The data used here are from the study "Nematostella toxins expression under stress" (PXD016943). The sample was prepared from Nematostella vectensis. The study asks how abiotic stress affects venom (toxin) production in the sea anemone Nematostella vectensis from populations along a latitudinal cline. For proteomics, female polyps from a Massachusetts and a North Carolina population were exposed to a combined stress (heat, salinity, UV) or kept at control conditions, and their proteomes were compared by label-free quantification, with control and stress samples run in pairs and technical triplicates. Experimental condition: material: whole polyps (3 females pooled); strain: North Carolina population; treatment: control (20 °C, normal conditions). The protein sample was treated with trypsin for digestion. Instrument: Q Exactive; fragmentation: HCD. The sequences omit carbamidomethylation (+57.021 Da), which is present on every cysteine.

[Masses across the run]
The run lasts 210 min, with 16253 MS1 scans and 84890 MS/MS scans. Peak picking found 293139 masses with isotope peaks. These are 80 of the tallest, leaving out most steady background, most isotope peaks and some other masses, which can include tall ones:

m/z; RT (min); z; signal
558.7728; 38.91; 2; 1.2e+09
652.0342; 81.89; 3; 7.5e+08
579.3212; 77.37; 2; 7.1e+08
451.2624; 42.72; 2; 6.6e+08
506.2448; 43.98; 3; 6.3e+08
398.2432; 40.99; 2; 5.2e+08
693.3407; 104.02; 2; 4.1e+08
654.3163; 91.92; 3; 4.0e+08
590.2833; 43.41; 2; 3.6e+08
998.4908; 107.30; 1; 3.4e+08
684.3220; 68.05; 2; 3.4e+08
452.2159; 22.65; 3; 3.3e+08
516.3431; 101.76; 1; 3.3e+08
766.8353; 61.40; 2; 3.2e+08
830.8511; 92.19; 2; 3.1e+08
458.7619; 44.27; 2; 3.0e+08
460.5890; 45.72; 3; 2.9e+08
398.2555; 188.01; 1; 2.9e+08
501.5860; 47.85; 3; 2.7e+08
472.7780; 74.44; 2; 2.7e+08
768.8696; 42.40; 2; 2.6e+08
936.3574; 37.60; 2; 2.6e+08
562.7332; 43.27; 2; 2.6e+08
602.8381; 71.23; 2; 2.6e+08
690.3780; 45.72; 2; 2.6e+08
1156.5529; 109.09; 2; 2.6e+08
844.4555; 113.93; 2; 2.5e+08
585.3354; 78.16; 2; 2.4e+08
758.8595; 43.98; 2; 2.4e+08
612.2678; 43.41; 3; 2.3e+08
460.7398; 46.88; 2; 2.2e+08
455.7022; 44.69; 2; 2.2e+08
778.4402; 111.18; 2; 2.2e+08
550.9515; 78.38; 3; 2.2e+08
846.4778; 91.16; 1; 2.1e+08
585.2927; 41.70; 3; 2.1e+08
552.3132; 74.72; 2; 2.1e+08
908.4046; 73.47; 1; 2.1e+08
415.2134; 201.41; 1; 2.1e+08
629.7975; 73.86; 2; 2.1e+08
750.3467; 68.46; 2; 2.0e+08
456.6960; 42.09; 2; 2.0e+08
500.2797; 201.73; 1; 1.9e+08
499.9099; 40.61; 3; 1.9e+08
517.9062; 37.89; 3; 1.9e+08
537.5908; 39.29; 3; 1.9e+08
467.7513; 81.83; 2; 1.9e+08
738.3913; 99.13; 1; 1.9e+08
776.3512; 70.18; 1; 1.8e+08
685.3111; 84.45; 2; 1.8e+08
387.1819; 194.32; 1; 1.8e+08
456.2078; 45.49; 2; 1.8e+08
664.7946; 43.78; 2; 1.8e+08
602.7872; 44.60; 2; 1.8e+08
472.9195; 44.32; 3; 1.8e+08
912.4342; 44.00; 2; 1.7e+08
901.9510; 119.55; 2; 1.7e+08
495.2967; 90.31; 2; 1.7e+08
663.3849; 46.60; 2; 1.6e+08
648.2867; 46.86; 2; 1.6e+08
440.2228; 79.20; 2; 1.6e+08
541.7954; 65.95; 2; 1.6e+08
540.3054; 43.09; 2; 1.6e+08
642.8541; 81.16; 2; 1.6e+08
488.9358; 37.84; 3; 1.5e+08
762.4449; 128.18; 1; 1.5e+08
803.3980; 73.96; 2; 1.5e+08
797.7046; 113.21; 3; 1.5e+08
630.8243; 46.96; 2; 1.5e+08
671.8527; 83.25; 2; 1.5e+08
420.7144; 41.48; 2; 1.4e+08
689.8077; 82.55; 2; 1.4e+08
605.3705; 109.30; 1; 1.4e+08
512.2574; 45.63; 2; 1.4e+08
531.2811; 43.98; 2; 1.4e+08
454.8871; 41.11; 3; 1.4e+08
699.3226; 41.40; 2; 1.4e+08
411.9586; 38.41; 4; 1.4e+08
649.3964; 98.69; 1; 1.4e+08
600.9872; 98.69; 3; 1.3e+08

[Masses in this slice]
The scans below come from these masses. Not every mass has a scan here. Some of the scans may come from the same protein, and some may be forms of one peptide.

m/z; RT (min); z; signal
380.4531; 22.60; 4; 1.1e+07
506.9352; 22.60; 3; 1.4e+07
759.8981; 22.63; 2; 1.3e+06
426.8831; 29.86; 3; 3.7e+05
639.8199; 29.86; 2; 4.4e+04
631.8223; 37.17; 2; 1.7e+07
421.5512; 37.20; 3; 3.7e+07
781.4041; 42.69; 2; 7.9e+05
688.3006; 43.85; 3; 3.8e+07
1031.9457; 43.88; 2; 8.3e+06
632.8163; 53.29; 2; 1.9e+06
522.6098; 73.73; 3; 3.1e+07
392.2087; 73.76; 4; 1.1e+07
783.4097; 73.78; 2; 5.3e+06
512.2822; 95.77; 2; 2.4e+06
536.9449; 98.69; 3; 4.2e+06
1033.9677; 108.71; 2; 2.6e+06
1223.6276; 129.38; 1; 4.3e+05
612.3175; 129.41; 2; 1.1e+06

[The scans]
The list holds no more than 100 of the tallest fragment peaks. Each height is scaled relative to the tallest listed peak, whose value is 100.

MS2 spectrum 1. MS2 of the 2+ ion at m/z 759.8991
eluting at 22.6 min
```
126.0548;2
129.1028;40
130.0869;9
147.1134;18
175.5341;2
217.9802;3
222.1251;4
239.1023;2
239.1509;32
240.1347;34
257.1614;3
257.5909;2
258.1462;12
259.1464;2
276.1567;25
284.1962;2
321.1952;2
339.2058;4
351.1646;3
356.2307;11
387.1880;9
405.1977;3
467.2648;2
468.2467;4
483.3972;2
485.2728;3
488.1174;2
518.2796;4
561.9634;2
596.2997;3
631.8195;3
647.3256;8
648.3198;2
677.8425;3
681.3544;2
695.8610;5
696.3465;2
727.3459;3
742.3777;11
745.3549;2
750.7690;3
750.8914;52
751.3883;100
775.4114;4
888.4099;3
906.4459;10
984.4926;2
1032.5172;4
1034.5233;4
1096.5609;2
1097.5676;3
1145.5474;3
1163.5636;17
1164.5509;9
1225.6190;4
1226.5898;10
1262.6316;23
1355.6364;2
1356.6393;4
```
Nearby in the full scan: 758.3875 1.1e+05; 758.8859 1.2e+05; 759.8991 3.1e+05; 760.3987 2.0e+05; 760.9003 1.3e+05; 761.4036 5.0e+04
What each peak is: 751.3883: prec-NH3++ | 750.8914: prec-H2O++ | 129.1028: y1-H2O | 240.1347: b2-NH3 | 239.1509: b2-H2O | 276.1567: y2 | 1262.6316: y10 | 147.1134: y1 | 1163.5636: y9 | 258.1462: y2-H2O | 356.2307: b3 | 387.1880: y3-H2O | 130.0869: y1-NH3 | 647.3256: y5 | 695.8610: y11++ | 1034.5233: y8 | 775.4114: y6 | 339.2058: b3-NH3 | 518.2796: y4 | 468.2467: b4-NH3 | 1225.6190: b10-H2O | 677.8425: b11-H2O++ | 1145.5474: y9-H2O | 405.1977: y3 | 257.1614: b2 | 485.2728: b4 | 631.8195: y10++ | 1097.5676: b9-NH3 | 596.2997: b5-NH3 | 727.3459: b6-NH3 | 467.2648: b4-H2O | 1355.6364: b11-NH3 | 984.4926: b8-NH3
Best hit: QKVEQMKEIEEK [confident, 99%]

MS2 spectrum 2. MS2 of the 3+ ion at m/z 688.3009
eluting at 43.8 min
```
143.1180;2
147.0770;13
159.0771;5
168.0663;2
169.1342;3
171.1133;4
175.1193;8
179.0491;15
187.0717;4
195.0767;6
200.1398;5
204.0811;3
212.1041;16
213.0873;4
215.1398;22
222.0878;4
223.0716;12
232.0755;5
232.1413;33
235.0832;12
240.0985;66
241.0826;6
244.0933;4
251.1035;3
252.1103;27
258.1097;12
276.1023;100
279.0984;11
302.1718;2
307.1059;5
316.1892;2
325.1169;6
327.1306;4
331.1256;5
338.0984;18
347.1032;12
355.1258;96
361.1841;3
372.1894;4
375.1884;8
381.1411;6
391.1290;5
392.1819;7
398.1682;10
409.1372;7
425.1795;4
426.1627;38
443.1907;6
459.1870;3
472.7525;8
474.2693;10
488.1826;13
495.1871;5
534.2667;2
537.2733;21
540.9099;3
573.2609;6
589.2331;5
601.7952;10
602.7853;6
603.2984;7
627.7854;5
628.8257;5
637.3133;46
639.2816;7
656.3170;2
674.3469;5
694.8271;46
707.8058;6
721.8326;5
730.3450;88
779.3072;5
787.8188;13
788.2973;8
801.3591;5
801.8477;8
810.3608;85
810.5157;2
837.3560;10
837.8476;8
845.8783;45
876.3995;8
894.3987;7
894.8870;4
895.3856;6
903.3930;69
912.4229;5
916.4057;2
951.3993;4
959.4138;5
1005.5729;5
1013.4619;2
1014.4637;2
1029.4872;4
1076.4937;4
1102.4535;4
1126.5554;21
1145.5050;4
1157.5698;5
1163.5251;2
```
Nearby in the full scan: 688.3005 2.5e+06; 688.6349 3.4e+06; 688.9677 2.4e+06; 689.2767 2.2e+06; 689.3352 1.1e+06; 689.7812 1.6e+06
What each peak is: 355.1258: b3-H2O | 730.3450: y13++ | 810.3608: y14++ | 903.3930: y16++ | 240.0985: b2-H2O | 694.8271: y12++ | 637.3133: y11++ | 845.8783: y15++ | 426.1627: b4-H2O | 232.1413: y2 | 537.2733: y9++ | 347.1032: int. DAC | 258.1097: b2 | 474.2693: y4 | 601.7952: y10++ | 472.7525: y8++ | 175.1193: y1 | 801.8477: y14-NH3++ | 895.3856: y16-NH3++ M+1 | 241.0826: b2-NH3 | 801.3591: y14-H2O++ | 721.8326: y13-NH3++ | 232.0755: int. AC | 674.3469: y6 | 159.0771: int. DA-CO | 244.0933: int. QD | 187.0717: int. DA | 894.8870: y16-NH3++ | 204.0811: int. AC-CO | 361.1841: y3
Best hit: EQDACADAEERNAELEGR [confident, 99%]

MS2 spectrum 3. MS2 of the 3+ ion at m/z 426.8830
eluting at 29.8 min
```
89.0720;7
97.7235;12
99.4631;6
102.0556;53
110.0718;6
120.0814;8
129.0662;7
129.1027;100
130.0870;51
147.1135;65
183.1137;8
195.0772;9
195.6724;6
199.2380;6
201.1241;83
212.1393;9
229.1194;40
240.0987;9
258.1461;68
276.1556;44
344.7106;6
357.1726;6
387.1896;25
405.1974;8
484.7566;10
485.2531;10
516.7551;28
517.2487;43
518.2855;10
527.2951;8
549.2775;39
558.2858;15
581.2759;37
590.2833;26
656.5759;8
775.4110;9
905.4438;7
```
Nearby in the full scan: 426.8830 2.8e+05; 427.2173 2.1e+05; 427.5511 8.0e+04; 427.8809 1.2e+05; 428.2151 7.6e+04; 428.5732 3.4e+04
Relative to scan 1, the neutral mass is about 240.16 Da lighter. The peaks in common include that scan's y1, y2, y3, y4 and y6.
What each peak is: 129.1027: y1-H2O | 201.1241: a2 | 258.1461: y2-H2O | 147.1135: y1 | 102.0556: imm E | 130.0870: y1-NH3 | 276.1556: y2 | 517.2487: y8-NH3++ | 229.1194: b2 | 581.2759: y9-H2O++ | 516.7551: y8-H2O++ | 590.2833: y9++ | 387.1896: y3-H2O | 558.2858: y9-CH4SO++ | 518.2855: y4 | 775.4110: y6 | 405.1974: y3 | 905.4438: y7-NH3 | 357.1726: b3
Best hit: VEQM[+15.9949]KEIEEK [confident, 99%]

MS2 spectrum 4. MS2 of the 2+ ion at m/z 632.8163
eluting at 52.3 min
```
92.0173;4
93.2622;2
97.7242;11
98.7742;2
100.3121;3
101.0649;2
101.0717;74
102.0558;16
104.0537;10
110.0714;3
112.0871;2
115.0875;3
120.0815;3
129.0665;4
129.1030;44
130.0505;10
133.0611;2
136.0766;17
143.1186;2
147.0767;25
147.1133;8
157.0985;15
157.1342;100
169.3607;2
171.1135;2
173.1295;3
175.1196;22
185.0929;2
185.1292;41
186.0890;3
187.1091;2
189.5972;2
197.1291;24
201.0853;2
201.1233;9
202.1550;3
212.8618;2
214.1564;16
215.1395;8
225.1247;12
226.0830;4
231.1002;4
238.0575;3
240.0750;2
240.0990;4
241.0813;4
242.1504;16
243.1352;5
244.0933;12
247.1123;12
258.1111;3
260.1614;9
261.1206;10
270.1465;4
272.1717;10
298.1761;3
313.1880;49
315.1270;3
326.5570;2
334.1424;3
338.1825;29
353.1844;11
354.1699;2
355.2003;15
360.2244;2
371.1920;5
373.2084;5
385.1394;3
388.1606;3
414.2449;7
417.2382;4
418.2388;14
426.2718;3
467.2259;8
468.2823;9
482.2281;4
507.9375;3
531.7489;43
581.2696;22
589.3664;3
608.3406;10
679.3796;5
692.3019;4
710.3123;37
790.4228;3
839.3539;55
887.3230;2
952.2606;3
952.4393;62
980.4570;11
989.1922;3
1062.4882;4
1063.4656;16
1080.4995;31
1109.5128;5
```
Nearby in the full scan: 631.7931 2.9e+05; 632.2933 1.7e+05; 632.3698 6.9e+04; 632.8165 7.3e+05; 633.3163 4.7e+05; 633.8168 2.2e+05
What each peak is: 157.1342: a2 | 101.0717: imm Q | 952.4393: y7 | 839.3539: y6 | 313.1880: b3 | 531.7489: y8-H2O++ | 185.1292: b2 | 710.3123: y5 | 1080.4995: y8 | 338.1825: y2 | 175.1196: y1 | 581.2696: y4 | 136.0766: imm Y | 102.0558: imm E | 1063.4656: y8-NH3 | 242.1504: int. IQ | 214.1564: int. IQ-CO | 244.0933: int. EN | 225.1247: int. LE-H2O | 353.1844: int. QLE-H2O | 467.2259: y3 | 215.1395: int. LE-CO | 243.1352: int. LE | 371.1920: int. QLE | 692.3019: y5-H2O | 226.0830: int. EN-H2O | 1062.4882: y8-H2O | 426.2718: b4 | 112.0871: imm R-NH3
Best hit: AIQLEENEYR [confident, 99%]

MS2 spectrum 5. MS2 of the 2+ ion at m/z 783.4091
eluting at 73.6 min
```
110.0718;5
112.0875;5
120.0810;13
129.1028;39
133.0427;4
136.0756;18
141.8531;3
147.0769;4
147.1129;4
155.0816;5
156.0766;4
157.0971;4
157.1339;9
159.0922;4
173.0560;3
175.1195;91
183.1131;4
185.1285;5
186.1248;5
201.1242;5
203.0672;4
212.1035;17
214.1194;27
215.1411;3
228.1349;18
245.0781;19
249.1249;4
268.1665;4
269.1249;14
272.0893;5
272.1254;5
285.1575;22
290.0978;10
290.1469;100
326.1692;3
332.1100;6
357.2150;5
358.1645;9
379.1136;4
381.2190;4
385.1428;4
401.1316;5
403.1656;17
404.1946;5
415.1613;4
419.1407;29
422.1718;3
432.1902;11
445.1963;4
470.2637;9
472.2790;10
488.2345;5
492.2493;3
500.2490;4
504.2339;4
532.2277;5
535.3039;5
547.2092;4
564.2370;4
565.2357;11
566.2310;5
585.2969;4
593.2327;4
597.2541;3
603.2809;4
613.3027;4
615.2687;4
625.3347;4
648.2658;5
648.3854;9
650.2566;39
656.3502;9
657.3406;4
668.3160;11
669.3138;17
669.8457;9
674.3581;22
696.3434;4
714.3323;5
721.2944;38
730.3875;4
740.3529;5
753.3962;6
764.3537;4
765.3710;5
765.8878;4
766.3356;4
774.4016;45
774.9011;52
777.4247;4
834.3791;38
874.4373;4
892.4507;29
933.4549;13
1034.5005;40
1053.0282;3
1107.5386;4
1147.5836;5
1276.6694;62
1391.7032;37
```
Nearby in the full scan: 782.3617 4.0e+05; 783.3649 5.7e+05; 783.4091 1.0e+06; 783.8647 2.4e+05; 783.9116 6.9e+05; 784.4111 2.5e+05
What each peak is: 290.1469: y2 | 175.1195: y1 | 1276.6694: b12 | 774.9011: prec-NH3++ | 774.4016: prec-H2O++ | 129.1028: int. GV-CO | 1391.7032: b13 | 892.4507: b9 | 674.3581: y5 | 245.0781: int. ED | 228.1349: b3 | 358.1645: int. LED | 669.8457: y11++ | 656.3502: y5-H2O | 648.3854: b7 | 110.0718: imm H | 112.0875: imm R-NH3 | 535.3039: b6 | 696.3434: b13++ | 157.0971: int. GV | 613.3027: y10++ | 874.4373: b9-H2O | 657.3406: y5-NH3 | 500.2490: int. DLRD | 777.4247: b8
Best hit: AGVLGHLEDLRDDR [probable, 95%]

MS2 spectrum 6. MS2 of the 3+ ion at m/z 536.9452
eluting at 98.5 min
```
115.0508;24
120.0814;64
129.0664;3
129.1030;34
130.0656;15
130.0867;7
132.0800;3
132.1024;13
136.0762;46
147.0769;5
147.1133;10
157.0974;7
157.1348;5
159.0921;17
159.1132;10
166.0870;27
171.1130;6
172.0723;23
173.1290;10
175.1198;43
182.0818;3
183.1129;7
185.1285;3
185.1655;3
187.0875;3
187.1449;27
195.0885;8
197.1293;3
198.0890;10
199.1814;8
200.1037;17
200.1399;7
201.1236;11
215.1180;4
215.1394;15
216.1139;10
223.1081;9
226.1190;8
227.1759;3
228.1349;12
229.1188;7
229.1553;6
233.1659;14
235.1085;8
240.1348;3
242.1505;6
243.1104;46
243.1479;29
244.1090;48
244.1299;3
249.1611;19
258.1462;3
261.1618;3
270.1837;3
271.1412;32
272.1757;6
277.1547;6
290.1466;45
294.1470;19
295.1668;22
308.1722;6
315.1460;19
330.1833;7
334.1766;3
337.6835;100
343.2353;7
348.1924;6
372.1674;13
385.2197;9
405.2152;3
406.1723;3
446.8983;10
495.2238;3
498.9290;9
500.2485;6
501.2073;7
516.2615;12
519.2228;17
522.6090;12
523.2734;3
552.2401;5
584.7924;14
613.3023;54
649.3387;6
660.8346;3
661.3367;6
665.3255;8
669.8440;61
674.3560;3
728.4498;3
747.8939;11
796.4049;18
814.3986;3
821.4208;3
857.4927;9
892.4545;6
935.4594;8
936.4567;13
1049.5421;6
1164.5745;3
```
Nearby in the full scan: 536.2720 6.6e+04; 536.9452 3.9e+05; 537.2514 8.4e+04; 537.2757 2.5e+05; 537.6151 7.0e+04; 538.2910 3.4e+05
Against scan 5, this peptide measures about 43.01 Da heavier. Shared peaks include scan 5's y1, y2, y5, y10++ and y11++. Shifted by that mass: scan 5's b3 to 271.1412, b9 to 935.4594.
What each peak is: 337.6835: y5++ | 669.8440: y11++ | 613.3023: y10++ | 290.1466: y2 | 175.1198: y1 | 271.1412: b3 | 243.1479: a3 | 115.0508: b1 | 172.0723: b2 | 584.7924: y9++ | 516.2615: y8++ | 747.8939: y13++ | 446.8983: y11+++ | 498.9290: y13+++ | 385.2197: int. DLR | 935.4594: b9 | 661.3367: y11-NH3++ | 308.1722: int. LGH | 500.2485: int. DLRD | 674.3560: y5 | 270.1837: int. GVL | 660.8346: y11-H2O++ | 495.2238: int. HLED
Best hit: [+43.0058]-AGVLGHLEDLRDDR [probable, 85%]; other [unlikely, 15%]

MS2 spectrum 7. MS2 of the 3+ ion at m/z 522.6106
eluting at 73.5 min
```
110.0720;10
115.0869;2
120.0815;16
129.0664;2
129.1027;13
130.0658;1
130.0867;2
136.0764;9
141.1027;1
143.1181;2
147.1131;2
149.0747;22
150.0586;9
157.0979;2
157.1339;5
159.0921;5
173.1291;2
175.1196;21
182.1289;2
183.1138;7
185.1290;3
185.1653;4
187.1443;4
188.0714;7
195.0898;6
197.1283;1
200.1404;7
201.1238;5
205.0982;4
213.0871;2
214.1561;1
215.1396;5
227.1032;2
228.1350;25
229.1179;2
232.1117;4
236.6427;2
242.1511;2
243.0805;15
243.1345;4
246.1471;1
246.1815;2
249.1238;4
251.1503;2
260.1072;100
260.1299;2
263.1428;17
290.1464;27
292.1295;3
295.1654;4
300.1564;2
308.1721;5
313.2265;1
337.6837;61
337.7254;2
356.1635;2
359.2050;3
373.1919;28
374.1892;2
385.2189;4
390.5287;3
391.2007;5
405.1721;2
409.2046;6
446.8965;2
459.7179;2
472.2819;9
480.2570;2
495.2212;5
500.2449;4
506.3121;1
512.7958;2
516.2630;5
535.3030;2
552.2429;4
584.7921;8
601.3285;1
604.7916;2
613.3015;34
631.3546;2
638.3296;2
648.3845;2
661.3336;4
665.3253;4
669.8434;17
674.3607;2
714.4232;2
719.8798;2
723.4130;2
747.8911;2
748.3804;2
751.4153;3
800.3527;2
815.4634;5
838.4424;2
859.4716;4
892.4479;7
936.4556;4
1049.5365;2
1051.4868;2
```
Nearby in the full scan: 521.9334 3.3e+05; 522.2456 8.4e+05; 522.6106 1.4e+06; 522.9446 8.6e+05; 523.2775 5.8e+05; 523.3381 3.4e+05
The same neutral mass as scan 5, in a different charge state and at about the same time. Recurring here: scan 5's b6, b7, b9, y1, y2, y5, y10++ and y11++.
What each peak is: 337.6837: y5++ | 613.3015: y10++ | 290.1464: y2 | 228.1350: b3 | 175.1196: y1 | 669.8434: y11++ | 110.0720: imm H | 584.7921: y9++ | 892.4479: b9 | 200.1404: a3 | 308.1721: int. LGH | 516.2630: y8++ | 495.2212: int. HLED | 385.2189: int. DLR | 500.2449: int. DLRD | 661.3336: y11-NH3++ | 604.7916: y10-NH3++ | 446.8965: y11+++ | 747.8911: y13++ | 459.7179: y7++ | 648.3845: b7 | 129.0664: b2 | 405.1721: y3 | 535.3030: b6 | 674.3607: y5
Best hit: AGVLGHLEDLRDDR [confident, 99%]

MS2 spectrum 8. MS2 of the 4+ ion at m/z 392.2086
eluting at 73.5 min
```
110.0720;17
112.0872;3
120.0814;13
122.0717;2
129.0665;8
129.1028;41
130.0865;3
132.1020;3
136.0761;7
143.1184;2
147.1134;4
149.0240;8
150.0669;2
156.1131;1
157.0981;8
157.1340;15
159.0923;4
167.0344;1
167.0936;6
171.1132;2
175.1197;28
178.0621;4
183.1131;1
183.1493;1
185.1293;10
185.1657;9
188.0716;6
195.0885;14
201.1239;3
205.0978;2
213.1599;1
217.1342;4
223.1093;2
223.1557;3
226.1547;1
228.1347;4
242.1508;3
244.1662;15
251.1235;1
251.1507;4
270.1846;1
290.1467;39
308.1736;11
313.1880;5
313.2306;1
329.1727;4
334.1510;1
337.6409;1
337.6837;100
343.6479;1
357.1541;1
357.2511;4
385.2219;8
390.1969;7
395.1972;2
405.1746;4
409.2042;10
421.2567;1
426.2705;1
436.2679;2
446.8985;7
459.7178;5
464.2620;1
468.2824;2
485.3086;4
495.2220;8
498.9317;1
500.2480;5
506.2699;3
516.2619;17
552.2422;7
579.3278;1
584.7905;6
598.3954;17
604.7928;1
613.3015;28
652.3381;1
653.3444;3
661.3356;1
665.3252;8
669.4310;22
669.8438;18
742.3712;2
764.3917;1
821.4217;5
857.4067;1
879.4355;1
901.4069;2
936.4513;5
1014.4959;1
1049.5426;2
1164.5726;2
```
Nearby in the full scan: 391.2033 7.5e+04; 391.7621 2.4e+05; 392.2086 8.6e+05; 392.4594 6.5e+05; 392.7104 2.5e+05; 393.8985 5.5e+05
The same neutral mass as scan 5, in a different charge state and at about the same time. Shared peaks include that scan's b3, y1, y2, y10++ and y11++.
What each peak is: 337.6837: y5++ | 129.1028: int. GV-CO | 290.1467: y2 | 175.1197: y1 | 613.3015: y10++ | 669.8438: y11++ | 110.0720: imm H | 516.2619: y8++ | 195.0885: int. GH | 308.1736: int. LGH | 409.2042: y10+++ | 185.1657: int. VL-CO | 129.0665: b2 | 495.2220: int. HLED | 157.0981: int. GV | 385.2219: int. DLR | 446.8985: y11+++ | 390.1969: y9+++ | 584.7905: y9++ | 167.0936: int. GH-CO | 500.2480: int. DLRD | 459.7178: y7++ | 251.1507: int. HL | 228.1347: b3 | 329.1727: y5-NH3++ | 405.1746: y3 | 112.0872: imm R-NH3 | 223.1557: int. HL-CO | 143.1184: int. LG-CO | 395.1972: y6++ | 901.4069: y7-NH3 | 171.1132: int. LG | 1014.4959: y8-NH3 | 661.3356: y11-NH3++ | 213.1599: int. VL | 270.1846: int. GVL | 421.2567: int. LGHL | 498.9317: y13+++ | 604.7928: y10-NH3++
Best hit: AGVLGHLEDLRDDR [confident, 99%]

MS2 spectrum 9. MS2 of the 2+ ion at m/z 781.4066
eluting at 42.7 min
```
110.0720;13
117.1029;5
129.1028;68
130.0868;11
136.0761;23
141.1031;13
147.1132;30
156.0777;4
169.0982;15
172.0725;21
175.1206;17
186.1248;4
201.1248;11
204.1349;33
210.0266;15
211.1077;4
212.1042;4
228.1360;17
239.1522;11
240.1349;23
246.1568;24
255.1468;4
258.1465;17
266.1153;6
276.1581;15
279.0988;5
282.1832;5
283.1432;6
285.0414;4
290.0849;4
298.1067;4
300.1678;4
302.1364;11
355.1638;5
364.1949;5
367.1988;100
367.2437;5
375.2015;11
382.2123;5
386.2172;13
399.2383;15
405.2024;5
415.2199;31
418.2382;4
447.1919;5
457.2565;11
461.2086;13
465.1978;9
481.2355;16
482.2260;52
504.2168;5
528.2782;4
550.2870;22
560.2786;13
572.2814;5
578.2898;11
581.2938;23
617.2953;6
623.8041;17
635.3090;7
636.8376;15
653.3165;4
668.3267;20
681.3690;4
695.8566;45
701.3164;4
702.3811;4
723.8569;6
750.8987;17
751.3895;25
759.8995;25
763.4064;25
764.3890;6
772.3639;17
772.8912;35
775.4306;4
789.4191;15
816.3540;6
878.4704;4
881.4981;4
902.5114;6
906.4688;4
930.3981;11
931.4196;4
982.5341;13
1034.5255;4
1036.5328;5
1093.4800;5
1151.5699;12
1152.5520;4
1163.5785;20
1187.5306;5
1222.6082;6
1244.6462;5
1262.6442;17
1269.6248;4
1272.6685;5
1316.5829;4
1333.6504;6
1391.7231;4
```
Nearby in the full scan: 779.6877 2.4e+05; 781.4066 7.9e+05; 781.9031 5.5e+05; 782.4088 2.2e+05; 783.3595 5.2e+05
Against scan 1, this peptide measures about 43.02 Da heavier. Shared peaks include that scan's y1, y2, y3, y8, y9, y10 and y11++. Shifted by that mass: that scan's b2 to 300.1678, b3 to 399.2383, b4 to 528.2782.
What each peak is: 129.1028: y1-H2O | 695.8566: y11++ | 772.8912: prec-NH3++ | 147.1132: y1 | 172.0725: b1 | 1163.5785: y9 | 1262.6442: y10 | 258.1465: y2-H2O | 276.1581: y2 | 399.2383: b3 | 130.0868: y1-NH3 | 635.3090: b10-NH3++ | 283.1432: b2-NH3 | 405.2024: y3 | 382.2123: b3-NH3 | 1244.6462: y10-H2O | 528.2782: b4 | 1034.5255: y8 | 300.1678: b2 | 906.4688: y7 | 1269.6248: b10-NH3 | 775.4306: y6
Best hit: [+43.0058]-QKVEQMKEIEEK [probable, 90%]

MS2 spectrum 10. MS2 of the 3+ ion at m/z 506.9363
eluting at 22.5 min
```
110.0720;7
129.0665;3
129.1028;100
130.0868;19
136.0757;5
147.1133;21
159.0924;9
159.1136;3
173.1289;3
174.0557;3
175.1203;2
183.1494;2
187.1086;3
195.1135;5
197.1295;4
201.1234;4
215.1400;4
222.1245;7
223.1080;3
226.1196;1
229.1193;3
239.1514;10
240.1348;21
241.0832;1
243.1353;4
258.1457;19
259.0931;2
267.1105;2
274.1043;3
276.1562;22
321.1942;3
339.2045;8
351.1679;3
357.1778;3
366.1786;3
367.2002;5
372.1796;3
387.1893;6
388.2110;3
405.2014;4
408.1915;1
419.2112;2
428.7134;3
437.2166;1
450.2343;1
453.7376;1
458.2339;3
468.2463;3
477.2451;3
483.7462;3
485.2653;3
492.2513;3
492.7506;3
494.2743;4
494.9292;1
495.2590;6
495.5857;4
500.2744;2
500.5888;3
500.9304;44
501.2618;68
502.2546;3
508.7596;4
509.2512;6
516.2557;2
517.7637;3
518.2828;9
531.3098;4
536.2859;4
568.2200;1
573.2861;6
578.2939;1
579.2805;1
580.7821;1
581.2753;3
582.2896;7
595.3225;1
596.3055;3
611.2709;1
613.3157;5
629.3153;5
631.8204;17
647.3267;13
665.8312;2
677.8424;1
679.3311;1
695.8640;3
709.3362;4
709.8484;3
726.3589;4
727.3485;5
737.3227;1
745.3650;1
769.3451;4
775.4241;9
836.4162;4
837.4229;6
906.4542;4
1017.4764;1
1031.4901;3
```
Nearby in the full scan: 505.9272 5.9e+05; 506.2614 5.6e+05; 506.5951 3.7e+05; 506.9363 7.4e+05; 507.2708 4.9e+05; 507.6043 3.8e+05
Same neutral mass as scan 1, at another charge and at about the same time. Shared peaks include that scan's y1, y2, y3, y4, y5, y6, y10++ and y11++.
What each peak is: 129.1028: y1-H2O | 501.2618: b8++ | 500.9304: prec-H2O+++ | 276.1562: y2 | 147.1133: y1 | 240.1348: b2-NH3 | 130.0868: y1-NH3 | 258.1457: y2-H2O | 631.8204: y10++ | 647.3267: y5 | 239.1514: b2-H2O | 518.2828: y4 | 775.4241: y6 | 339.2045: b3-NH3 | 582.2896: y9++ | 573.2861: y9-H2O++ | 387.1893: y3-H2O | 509.2512: y8-NH3++ | 629.3153: y5-H2O | 613.3157: b10-H2O++ | 727.3485: b6-NH3 | 726.3589: b6-H2O | 201.1234: int. VE-CO | 906.4542: y7 | 405.2014: y3 | 508.7596: y8-H2O++ | 243.1353: b4++ | 388.2110: y6++ | 695.8640: y11++ | 517.7637: y8++ | 492.7506: b8-NH3++ | 485.2653: b4 | 357.1778: int. VEQ | 596.3055: b5-NH3 | 468.2463: b4-NH3 | 492.2513: b8-H2O++ | 372.1796: int. EIE | 229.1193: int. VE | 259.0931: int. EE | 500.2744: y4-H2O | 595.3225: b5-H2O | 241.0832: int. EE-H2O | 453.7376: y7++ | 1017.4764: y8-NH3 | 677.8424: b11-H2O++
Best hit: QKVEQMKEIEEK [confident, 99%]

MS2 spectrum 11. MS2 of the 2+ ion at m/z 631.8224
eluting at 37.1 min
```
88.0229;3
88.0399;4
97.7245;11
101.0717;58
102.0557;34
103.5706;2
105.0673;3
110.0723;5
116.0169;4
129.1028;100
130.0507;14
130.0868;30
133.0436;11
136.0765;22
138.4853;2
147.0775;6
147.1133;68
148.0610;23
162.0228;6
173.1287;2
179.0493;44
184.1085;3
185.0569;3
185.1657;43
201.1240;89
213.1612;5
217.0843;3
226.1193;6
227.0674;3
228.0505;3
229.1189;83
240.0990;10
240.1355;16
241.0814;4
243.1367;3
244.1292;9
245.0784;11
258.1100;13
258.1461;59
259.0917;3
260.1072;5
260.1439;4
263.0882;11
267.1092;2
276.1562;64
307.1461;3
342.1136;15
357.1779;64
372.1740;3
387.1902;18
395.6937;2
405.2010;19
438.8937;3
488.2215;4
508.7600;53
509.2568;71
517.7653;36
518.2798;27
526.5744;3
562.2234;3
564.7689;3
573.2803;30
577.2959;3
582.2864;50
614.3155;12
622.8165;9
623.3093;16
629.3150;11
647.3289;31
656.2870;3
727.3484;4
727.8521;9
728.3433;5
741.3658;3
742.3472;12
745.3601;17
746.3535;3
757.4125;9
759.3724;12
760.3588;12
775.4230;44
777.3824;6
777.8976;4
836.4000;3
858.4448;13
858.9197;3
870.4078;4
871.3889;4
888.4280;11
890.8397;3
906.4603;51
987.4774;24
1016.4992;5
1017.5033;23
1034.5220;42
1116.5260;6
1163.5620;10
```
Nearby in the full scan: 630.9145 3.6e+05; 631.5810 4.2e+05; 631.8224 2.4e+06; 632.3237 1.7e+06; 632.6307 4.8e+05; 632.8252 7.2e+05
Compared with scan 3, the neutral mass is about 16.00 Da lighter. Shared peaks include scan 3's b2, b3, y1, y2, y3, y4 and y6. Moved by the same mass, divided by the ion's charge: that scan's y9++ to 582.2864.
What each peak is: 129.1028: y1-H2O | 201.1240: a2 | 229.1189: b2 | 509.2568: y8-NH3++ | 147.1133: y1 | 276.1562: y2 | 357.1779: b3 | 258.1461: y2-H2O | 101.0717: imm Q | 508.7600: y8-H2O++ | 906.4603: y7 | 582.2864: y9++ | 775.4230: y6 | 1034.5220: y8 | 517.7653: y8++ | 102.0557: imm E | 647.3289: y5 | 573.2803: y9-H2O++ | 130.0868: y1-NH3 | 518.2798: y4 | 987.4774: b8 | 1017.5033: y8-NH3 | 405.2010: y3 | 387.1902: y3-H2O | 745.3601: b6 | 623.3093: prec-NH3++ | 858.4448: b7 | 258.1100: int. EQ | 629.3150: y5-H2O | 240.0990: int. EQ-H2O | 1163.5620: y9 | 757.4125: y6-H2O | 622.8165: prec-H2O++ | 1116.5260: b9 | 1016.4992: y8-H2O | 260.1072: int. QM | 488.2215: b4 | 260.1439: int. MK | 727.3484: b6-H2O | 241.0814: int. EE-H2O | 243.1367: int. EI | 259.0917: int. EE
Best hit: VEQMKEIEEK [confident, 99%]

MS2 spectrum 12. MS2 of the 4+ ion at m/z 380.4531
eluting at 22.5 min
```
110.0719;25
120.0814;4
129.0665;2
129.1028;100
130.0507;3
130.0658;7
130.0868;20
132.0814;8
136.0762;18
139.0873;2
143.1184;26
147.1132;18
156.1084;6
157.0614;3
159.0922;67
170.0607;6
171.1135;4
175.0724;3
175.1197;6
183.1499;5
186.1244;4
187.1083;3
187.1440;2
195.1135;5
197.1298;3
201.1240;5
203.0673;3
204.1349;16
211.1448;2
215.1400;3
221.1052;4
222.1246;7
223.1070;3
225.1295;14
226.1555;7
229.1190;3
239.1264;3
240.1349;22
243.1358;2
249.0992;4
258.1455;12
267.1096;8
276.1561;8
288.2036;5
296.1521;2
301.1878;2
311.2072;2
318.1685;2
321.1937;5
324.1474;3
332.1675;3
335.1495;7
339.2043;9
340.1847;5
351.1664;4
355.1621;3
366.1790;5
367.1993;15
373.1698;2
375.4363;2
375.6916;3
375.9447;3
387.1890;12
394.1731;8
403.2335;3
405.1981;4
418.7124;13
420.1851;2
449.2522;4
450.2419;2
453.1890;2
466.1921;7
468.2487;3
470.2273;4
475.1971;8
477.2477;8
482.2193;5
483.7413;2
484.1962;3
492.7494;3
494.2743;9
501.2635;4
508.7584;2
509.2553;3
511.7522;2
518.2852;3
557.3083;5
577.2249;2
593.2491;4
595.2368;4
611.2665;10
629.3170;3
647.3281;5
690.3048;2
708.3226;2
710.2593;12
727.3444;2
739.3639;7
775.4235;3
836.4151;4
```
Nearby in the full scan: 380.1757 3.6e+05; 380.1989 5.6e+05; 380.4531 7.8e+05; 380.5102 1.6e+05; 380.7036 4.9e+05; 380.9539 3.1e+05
The same neutral mass as scan 1, at another charge and at about the same time. Shared peaks include that scan's y1, y2, y3, y4, y5 and y6.
What each peak is: 129.1028: y1-H2O | 240.1349: b2-NH3 | 130.0868: y1-NH3 | 147.1132: y1 | 258.1455: y2-H2O | 387.1890: y3-H2O | 339.2043: b3-NH3 | 276.1561: y2 | 130.0658: y2-NH3++ | 647.3281: y5 | 405.1981: y3 | 501.2635: b8++ | 509.2553: y8-NH3++ | 468.2487: b4-NH3 | 629.3170: y5-H2O | 518.2852: y4 | 492.7494: b8-NH3++ | 775.4235: y6 | 727.3444: b6-NH3 | 508.7584: y8-H2O++
Best hit: QKVEQMKEIEEK [confident, 99%]

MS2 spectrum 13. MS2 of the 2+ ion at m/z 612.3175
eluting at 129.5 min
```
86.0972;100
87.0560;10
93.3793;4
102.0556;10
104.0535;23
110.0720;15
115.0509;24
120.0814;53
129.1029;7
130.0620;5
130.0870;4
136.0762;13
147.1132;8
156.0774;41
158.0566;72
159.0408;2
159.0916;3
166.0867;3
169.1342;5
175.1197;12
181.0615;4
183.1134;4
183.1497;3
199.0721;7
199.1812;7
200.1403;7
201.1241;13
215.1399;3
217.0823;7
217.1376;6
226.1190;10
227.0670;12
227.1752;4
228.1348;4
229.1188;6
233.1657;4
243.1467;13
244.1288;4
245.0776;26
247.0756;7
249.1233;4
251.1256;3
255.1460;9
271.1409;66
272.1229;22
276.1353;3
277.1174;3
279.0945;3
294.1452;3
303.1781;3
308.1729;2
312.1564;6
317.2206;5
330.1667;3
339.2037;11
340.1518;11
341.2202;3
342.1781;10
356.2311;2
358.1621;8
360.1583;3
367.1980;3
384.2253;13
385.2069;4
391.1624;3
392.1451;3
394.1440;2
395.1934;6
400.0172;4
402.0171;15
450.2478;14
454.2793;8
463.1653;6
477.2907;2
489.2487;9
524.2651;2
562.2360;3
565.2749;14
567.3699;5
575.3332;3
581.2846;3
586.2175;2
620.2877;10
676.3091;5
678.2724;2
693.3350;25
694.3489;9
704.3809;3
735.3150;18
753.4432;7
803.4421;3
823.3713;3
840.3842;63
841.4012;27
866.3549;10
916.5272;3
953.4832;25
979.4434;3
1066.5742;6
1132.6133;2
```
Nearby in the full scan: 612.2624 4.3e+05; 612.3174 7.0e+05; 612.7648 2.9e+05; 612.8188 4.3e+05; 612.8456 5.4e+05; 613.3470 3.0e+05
What each peak is: 86.0972: imm L/I | 158.0566: b1 | 271.1409: b2 | 120.0814: imm F | 693.3350: y5 | 953.4832: y7 | 450.2478: y3 | 565.2749: y4 | 243.1467: a2 | 384.2253: b3 | 175.1197: y1 | 87.0560: imm N | 199.1812: int. LL-CO | 1066.5742: y8 | 130.0620: a1 | 676.3091: y5-NH3 | 227.1752: int. LL | 823.3713: y6-NH3 | 367.1980: b3-NH3 | 276.1353: int. FQ | 303.1781: y2 | 391.1624: int. FQD | 356.2311: a3
Best hit: [+43.0058]-NLLFQDFQR [probable, 90%]

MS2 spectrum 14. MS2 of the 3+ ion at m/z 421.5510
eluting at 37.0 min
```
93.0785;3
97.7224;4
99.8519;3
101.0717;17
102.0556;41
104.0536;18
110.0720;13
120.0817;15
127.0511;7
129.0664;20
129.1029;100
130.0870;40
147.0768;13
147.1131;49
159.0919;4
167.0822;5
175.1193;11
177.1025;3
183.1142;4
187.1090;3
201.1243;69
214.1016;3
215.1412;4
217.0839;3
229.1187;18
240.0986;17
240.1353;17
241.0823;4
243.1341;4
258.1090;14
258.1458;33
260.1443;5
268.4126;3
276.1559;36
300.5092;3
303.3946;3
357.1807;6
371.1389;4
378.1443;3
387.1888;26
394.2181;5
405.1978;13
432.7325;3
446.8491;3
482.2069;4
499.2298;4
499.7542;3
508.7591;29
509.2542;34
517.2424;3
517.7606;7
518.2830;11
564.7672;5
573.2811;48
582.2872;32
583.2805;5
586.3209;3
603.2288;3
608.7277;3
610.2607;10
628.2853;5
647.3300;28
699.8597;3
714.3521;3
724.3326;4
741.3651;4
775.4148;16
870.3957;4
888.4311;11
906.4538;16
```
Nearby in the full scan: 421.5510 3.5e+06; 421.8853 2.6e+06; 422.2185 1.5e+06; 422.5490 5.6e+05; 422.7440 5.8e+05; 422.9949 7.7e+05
The same neutral mass as scan 11, in a different charge state and at about the same time. Recurring here: scan 11's y2, y3, y4, y5, y6, y7, y8++ and y9++.
What each peak is: 129.1029: y1-H2O | 201.1243: a2 | 147.1131: y1 | 573.2811: y9-H2O++ | 102.0556: imm E | 130.0870: y1-NH3 | 276.1559: y2 | 509.2542: y8-NH3++ | 258.1458: y2-H2O | 582.2872: y9++ | 508.7591: y8-H2O++ | 647.3300: y5 | 387.1888: y3-H2O | 229.1187: b2 | 104.0536: imm M | 101.0717: imm Q | 240.0986: int. EQ-H2O | 775.4148: y6 | 906.4538: y7 | 258.1090: int. EQ | 405.1978: y3 | 518.2830: y4 | 517.7606: y8++ | 357.1807: b3 | 260.1443: int. MK | 243.1341: int. EI | 215.1412: int. EI-CO | 517.2424: int. EQMK
Best hit: VEQMKEIEEK [confident, 99%]

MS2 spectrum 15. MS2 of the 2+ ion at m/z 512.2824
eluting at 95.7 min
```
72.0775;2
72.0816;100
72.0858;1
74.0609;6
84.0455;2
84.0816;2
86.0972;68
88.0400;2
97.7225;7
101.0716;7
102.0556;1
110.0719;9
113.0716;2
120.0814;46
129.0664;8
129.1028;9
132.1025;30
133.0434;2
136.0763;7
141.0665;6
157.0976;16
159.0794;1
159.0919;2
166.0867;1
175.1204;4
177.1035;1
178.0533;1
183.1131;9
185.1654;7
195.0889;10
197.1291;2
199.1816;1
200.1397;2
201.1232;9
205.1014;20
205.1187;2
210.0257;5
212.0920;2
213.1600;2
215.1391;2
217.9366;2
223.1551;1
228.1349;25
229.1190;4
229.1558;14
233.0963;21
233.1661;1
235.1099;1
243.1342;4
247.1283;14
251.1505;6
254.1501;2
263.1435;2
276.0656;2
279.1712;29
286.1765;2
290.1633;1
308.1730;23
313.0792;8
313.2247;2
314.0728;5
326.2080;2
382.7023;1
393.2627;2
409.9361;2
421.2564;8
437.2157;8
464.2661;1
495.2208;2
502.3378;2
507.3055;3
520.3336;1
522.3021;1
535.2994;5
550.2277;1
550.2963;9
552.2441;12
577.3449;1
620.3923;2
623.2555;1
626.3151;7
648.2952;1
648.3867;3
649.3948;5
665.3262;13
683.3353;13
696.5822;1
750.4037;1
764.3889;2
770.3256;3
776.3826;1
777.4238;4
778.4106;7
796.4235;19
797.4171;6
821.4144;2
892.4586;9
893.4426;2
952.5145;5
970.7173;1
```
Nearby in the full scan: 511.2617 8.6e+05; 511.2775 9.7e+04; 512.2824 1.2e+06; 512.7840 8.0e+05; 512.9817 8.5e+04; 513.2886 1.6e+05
Against scan 5, this peptide measures about 542.25 Da lighter. Recurring here: scan 5's b3, b6, b7, b8 and b9. Moved by the same mass: that scan's y5 to 132.1025 (y1 here).
What each peak is: 72.0816: imm V | 86.0972: imm L/I | 132.1025: y1 | 228.1349: b3 | 308.1730: int. LGH | 796.4235: y7 | 157.0976: int. GV | 247.1283: y2 | 683.3353: y6 | 665.3262: y6-H2O | 195.0889: int. GH | 892.4586: b9 | 110.0719: imm H | 129.1028: int. GV-CO | 129.0664: b2 | 421.2564: int. LGHL | 437.2157: int. GHLE | 101.0716: a2 | 185.1654: int. VL-CO | 778.4106: y7-H2O | 626.3151: y5 | 251.1505: int. HL | 535.2994: b6 | 952.5145: y9 | 229.1190: y2-H2O | 243.1342: int. LE | 777.4238: b8 | 507.3055: a6 | 648.3867: b7 | 200.1397: a3 | 84.0455: imm E-H2O | 495.2208: int. HLED | 213.1600: int. VL | 215.1391: int. LE-CO | 620.3923: a7 | 88.0400: imm D | 102.0556: imm E | 223.1551: int. HL-CO
Best hit: AGVLGHLEDL [confident, 99%]

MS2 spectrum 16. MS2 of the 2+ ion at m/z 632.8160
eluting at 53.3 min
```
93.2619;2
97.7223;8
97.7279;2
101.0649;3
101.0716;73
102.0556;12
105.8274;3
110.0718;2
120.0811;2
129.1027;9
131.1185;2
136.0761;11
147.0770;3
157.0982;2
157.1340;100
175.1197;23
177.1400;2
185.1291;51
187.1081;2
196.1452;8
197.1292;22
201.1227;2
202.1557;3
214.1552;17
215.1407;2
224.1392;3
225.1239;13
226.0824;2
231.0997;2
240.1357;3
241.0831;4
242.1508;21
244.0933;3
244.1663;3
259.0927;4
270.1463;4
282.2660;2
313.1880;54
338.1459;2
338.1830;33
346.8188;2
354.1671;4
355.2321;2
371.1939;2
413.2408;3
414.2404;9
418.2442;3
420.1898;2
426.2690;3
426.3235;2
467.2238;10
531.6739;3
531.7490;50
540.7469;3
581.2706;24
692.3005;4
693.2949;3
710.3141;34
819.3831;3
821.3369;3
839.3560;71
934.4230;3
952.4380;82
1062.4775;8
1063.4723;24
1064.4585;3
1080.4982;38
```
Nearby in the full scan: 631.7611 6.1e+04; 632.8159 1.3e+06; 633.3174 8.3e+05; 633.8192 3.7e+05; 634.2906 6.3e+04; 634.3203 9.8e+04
The same precursor as scan 4. Recurring here: that scan's y1, y2, y3, y4, y5, y6, y7 and y8.
What each peak is: 157.1340: a2 | 952.4380: y7 | 101.0716: imm Q | 839.3560: y6 | 313.1880: b3 | 185.1291: b2 | 531.7490: y8-H2O++ | 1080.4982: y8 | 710.3141: y5 | 338.1830: y2 | 581.2706: y4 | 1063.4723: y8-NH3 | 175.1197: y1 | 242.1508: int. IQ | 214.1552: int. IQ-CO | 102.0556: imm E | 136.0761: imm Y | 467.2238: y3 | 1062.4775: y8-H2O | 259.0927: int. EE | 692.3005: y5-H2O | 241.0831: int. EE-H2O | 244.0933: int. EN | 426.2690: b4 | 821.3369: y6-H2O | 934.4230: y7-H2O | 540.7469: y8++ | 371.1939: int. QLE | 355.2321: int. IQL | 231.0997: int. EE-CO | 226.0824: int. EN-H2O
Best hit: AIQLEENEYR [confident, 99%]

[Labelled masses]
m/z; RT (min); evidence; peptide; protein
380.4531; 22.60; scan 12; QKVEQMKEIEEK; Myosin motor domain-containing protein (A7RUF8)
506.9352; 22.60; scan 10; QKVEQMKEIEEK; Myosin motor domain-containing protein (A7RUF8)
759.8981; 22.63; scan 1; QKVEQMKEIEEK; Myosin motor domain-containing protein (A7RUF8)
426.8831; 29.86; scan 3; VEQM[+15.9949]KEIEEK; Myosin motor domain-containing protein (A7RUF8)
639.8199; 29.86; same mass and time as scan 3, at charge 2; VEQM[+15.9949]KEIEEK; Myosin motor domain-containing protein (A7RUF8)
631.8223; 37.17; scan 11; VEQMKEIEEK; Myosin motor domain-containing protein (A7RUF8)
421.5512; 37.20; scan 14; VEQMKEIEEK; Myosin motor domain-containing protein (A7RUF8)
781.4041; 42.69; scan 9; [+43.0058]-QKVEQMKEIEEK; Myosin motor domain-containing protein (A7RUF8)
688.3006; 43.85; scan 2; EQDACADAEERNAELEGR; Myosin motor domain-containing protein (A7RUF8)
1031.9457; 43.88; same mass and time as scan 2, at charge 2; EQDACADAEERNAELEGR; Myosin motor domain-containing protein (A7RUF8)
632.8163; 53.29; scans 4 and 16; AIQLEENEYR; Myosin motor domain-containing protein (A7RUF8)
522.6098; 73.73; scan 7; AGVLGHLEDLRDDR; Myosin motor domain-containing protein (A7RUF8)
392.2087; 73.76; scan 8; AGVLGHLEDLRDDR; Myosin motor domain-containing protein (A7RUF8)
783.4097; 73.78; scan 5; AGVLGHLEDLRDDR; Myosin motor domain-containing protein (A7RUF8)
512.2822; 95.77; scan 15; AGVLGHLEDL; Myosin motor domain-containing protein (A7RUF8)
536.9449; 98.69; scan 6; [+43.0058]-AGVLGHLEDLRDDR; Myosin motor domain-containing protein (A7RUF8)
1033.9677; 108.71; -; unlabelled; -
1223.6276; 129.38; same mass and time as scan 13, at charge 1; [+43.0058]-NLLFQDFQR; Myosin motor domain-containing protein (A7RUF8)
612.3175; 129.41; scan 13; [+43.0058]-NLLFQDFQR; Myosin motor domain-containing protein (A7RUF8)

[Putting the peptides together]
- Scans 1, 2, 3, 4, 5, 6, 7, 8, 9, 10, 11, 12, 13, 14, 15 and 16: 7 peptides of Myosin motor domain-containing protein (NEMVEDRAFT_v1g60683, A7RUF8). These scans cover residues 30-39, 49-62, 133-144 and 167-193 of its 513 residues.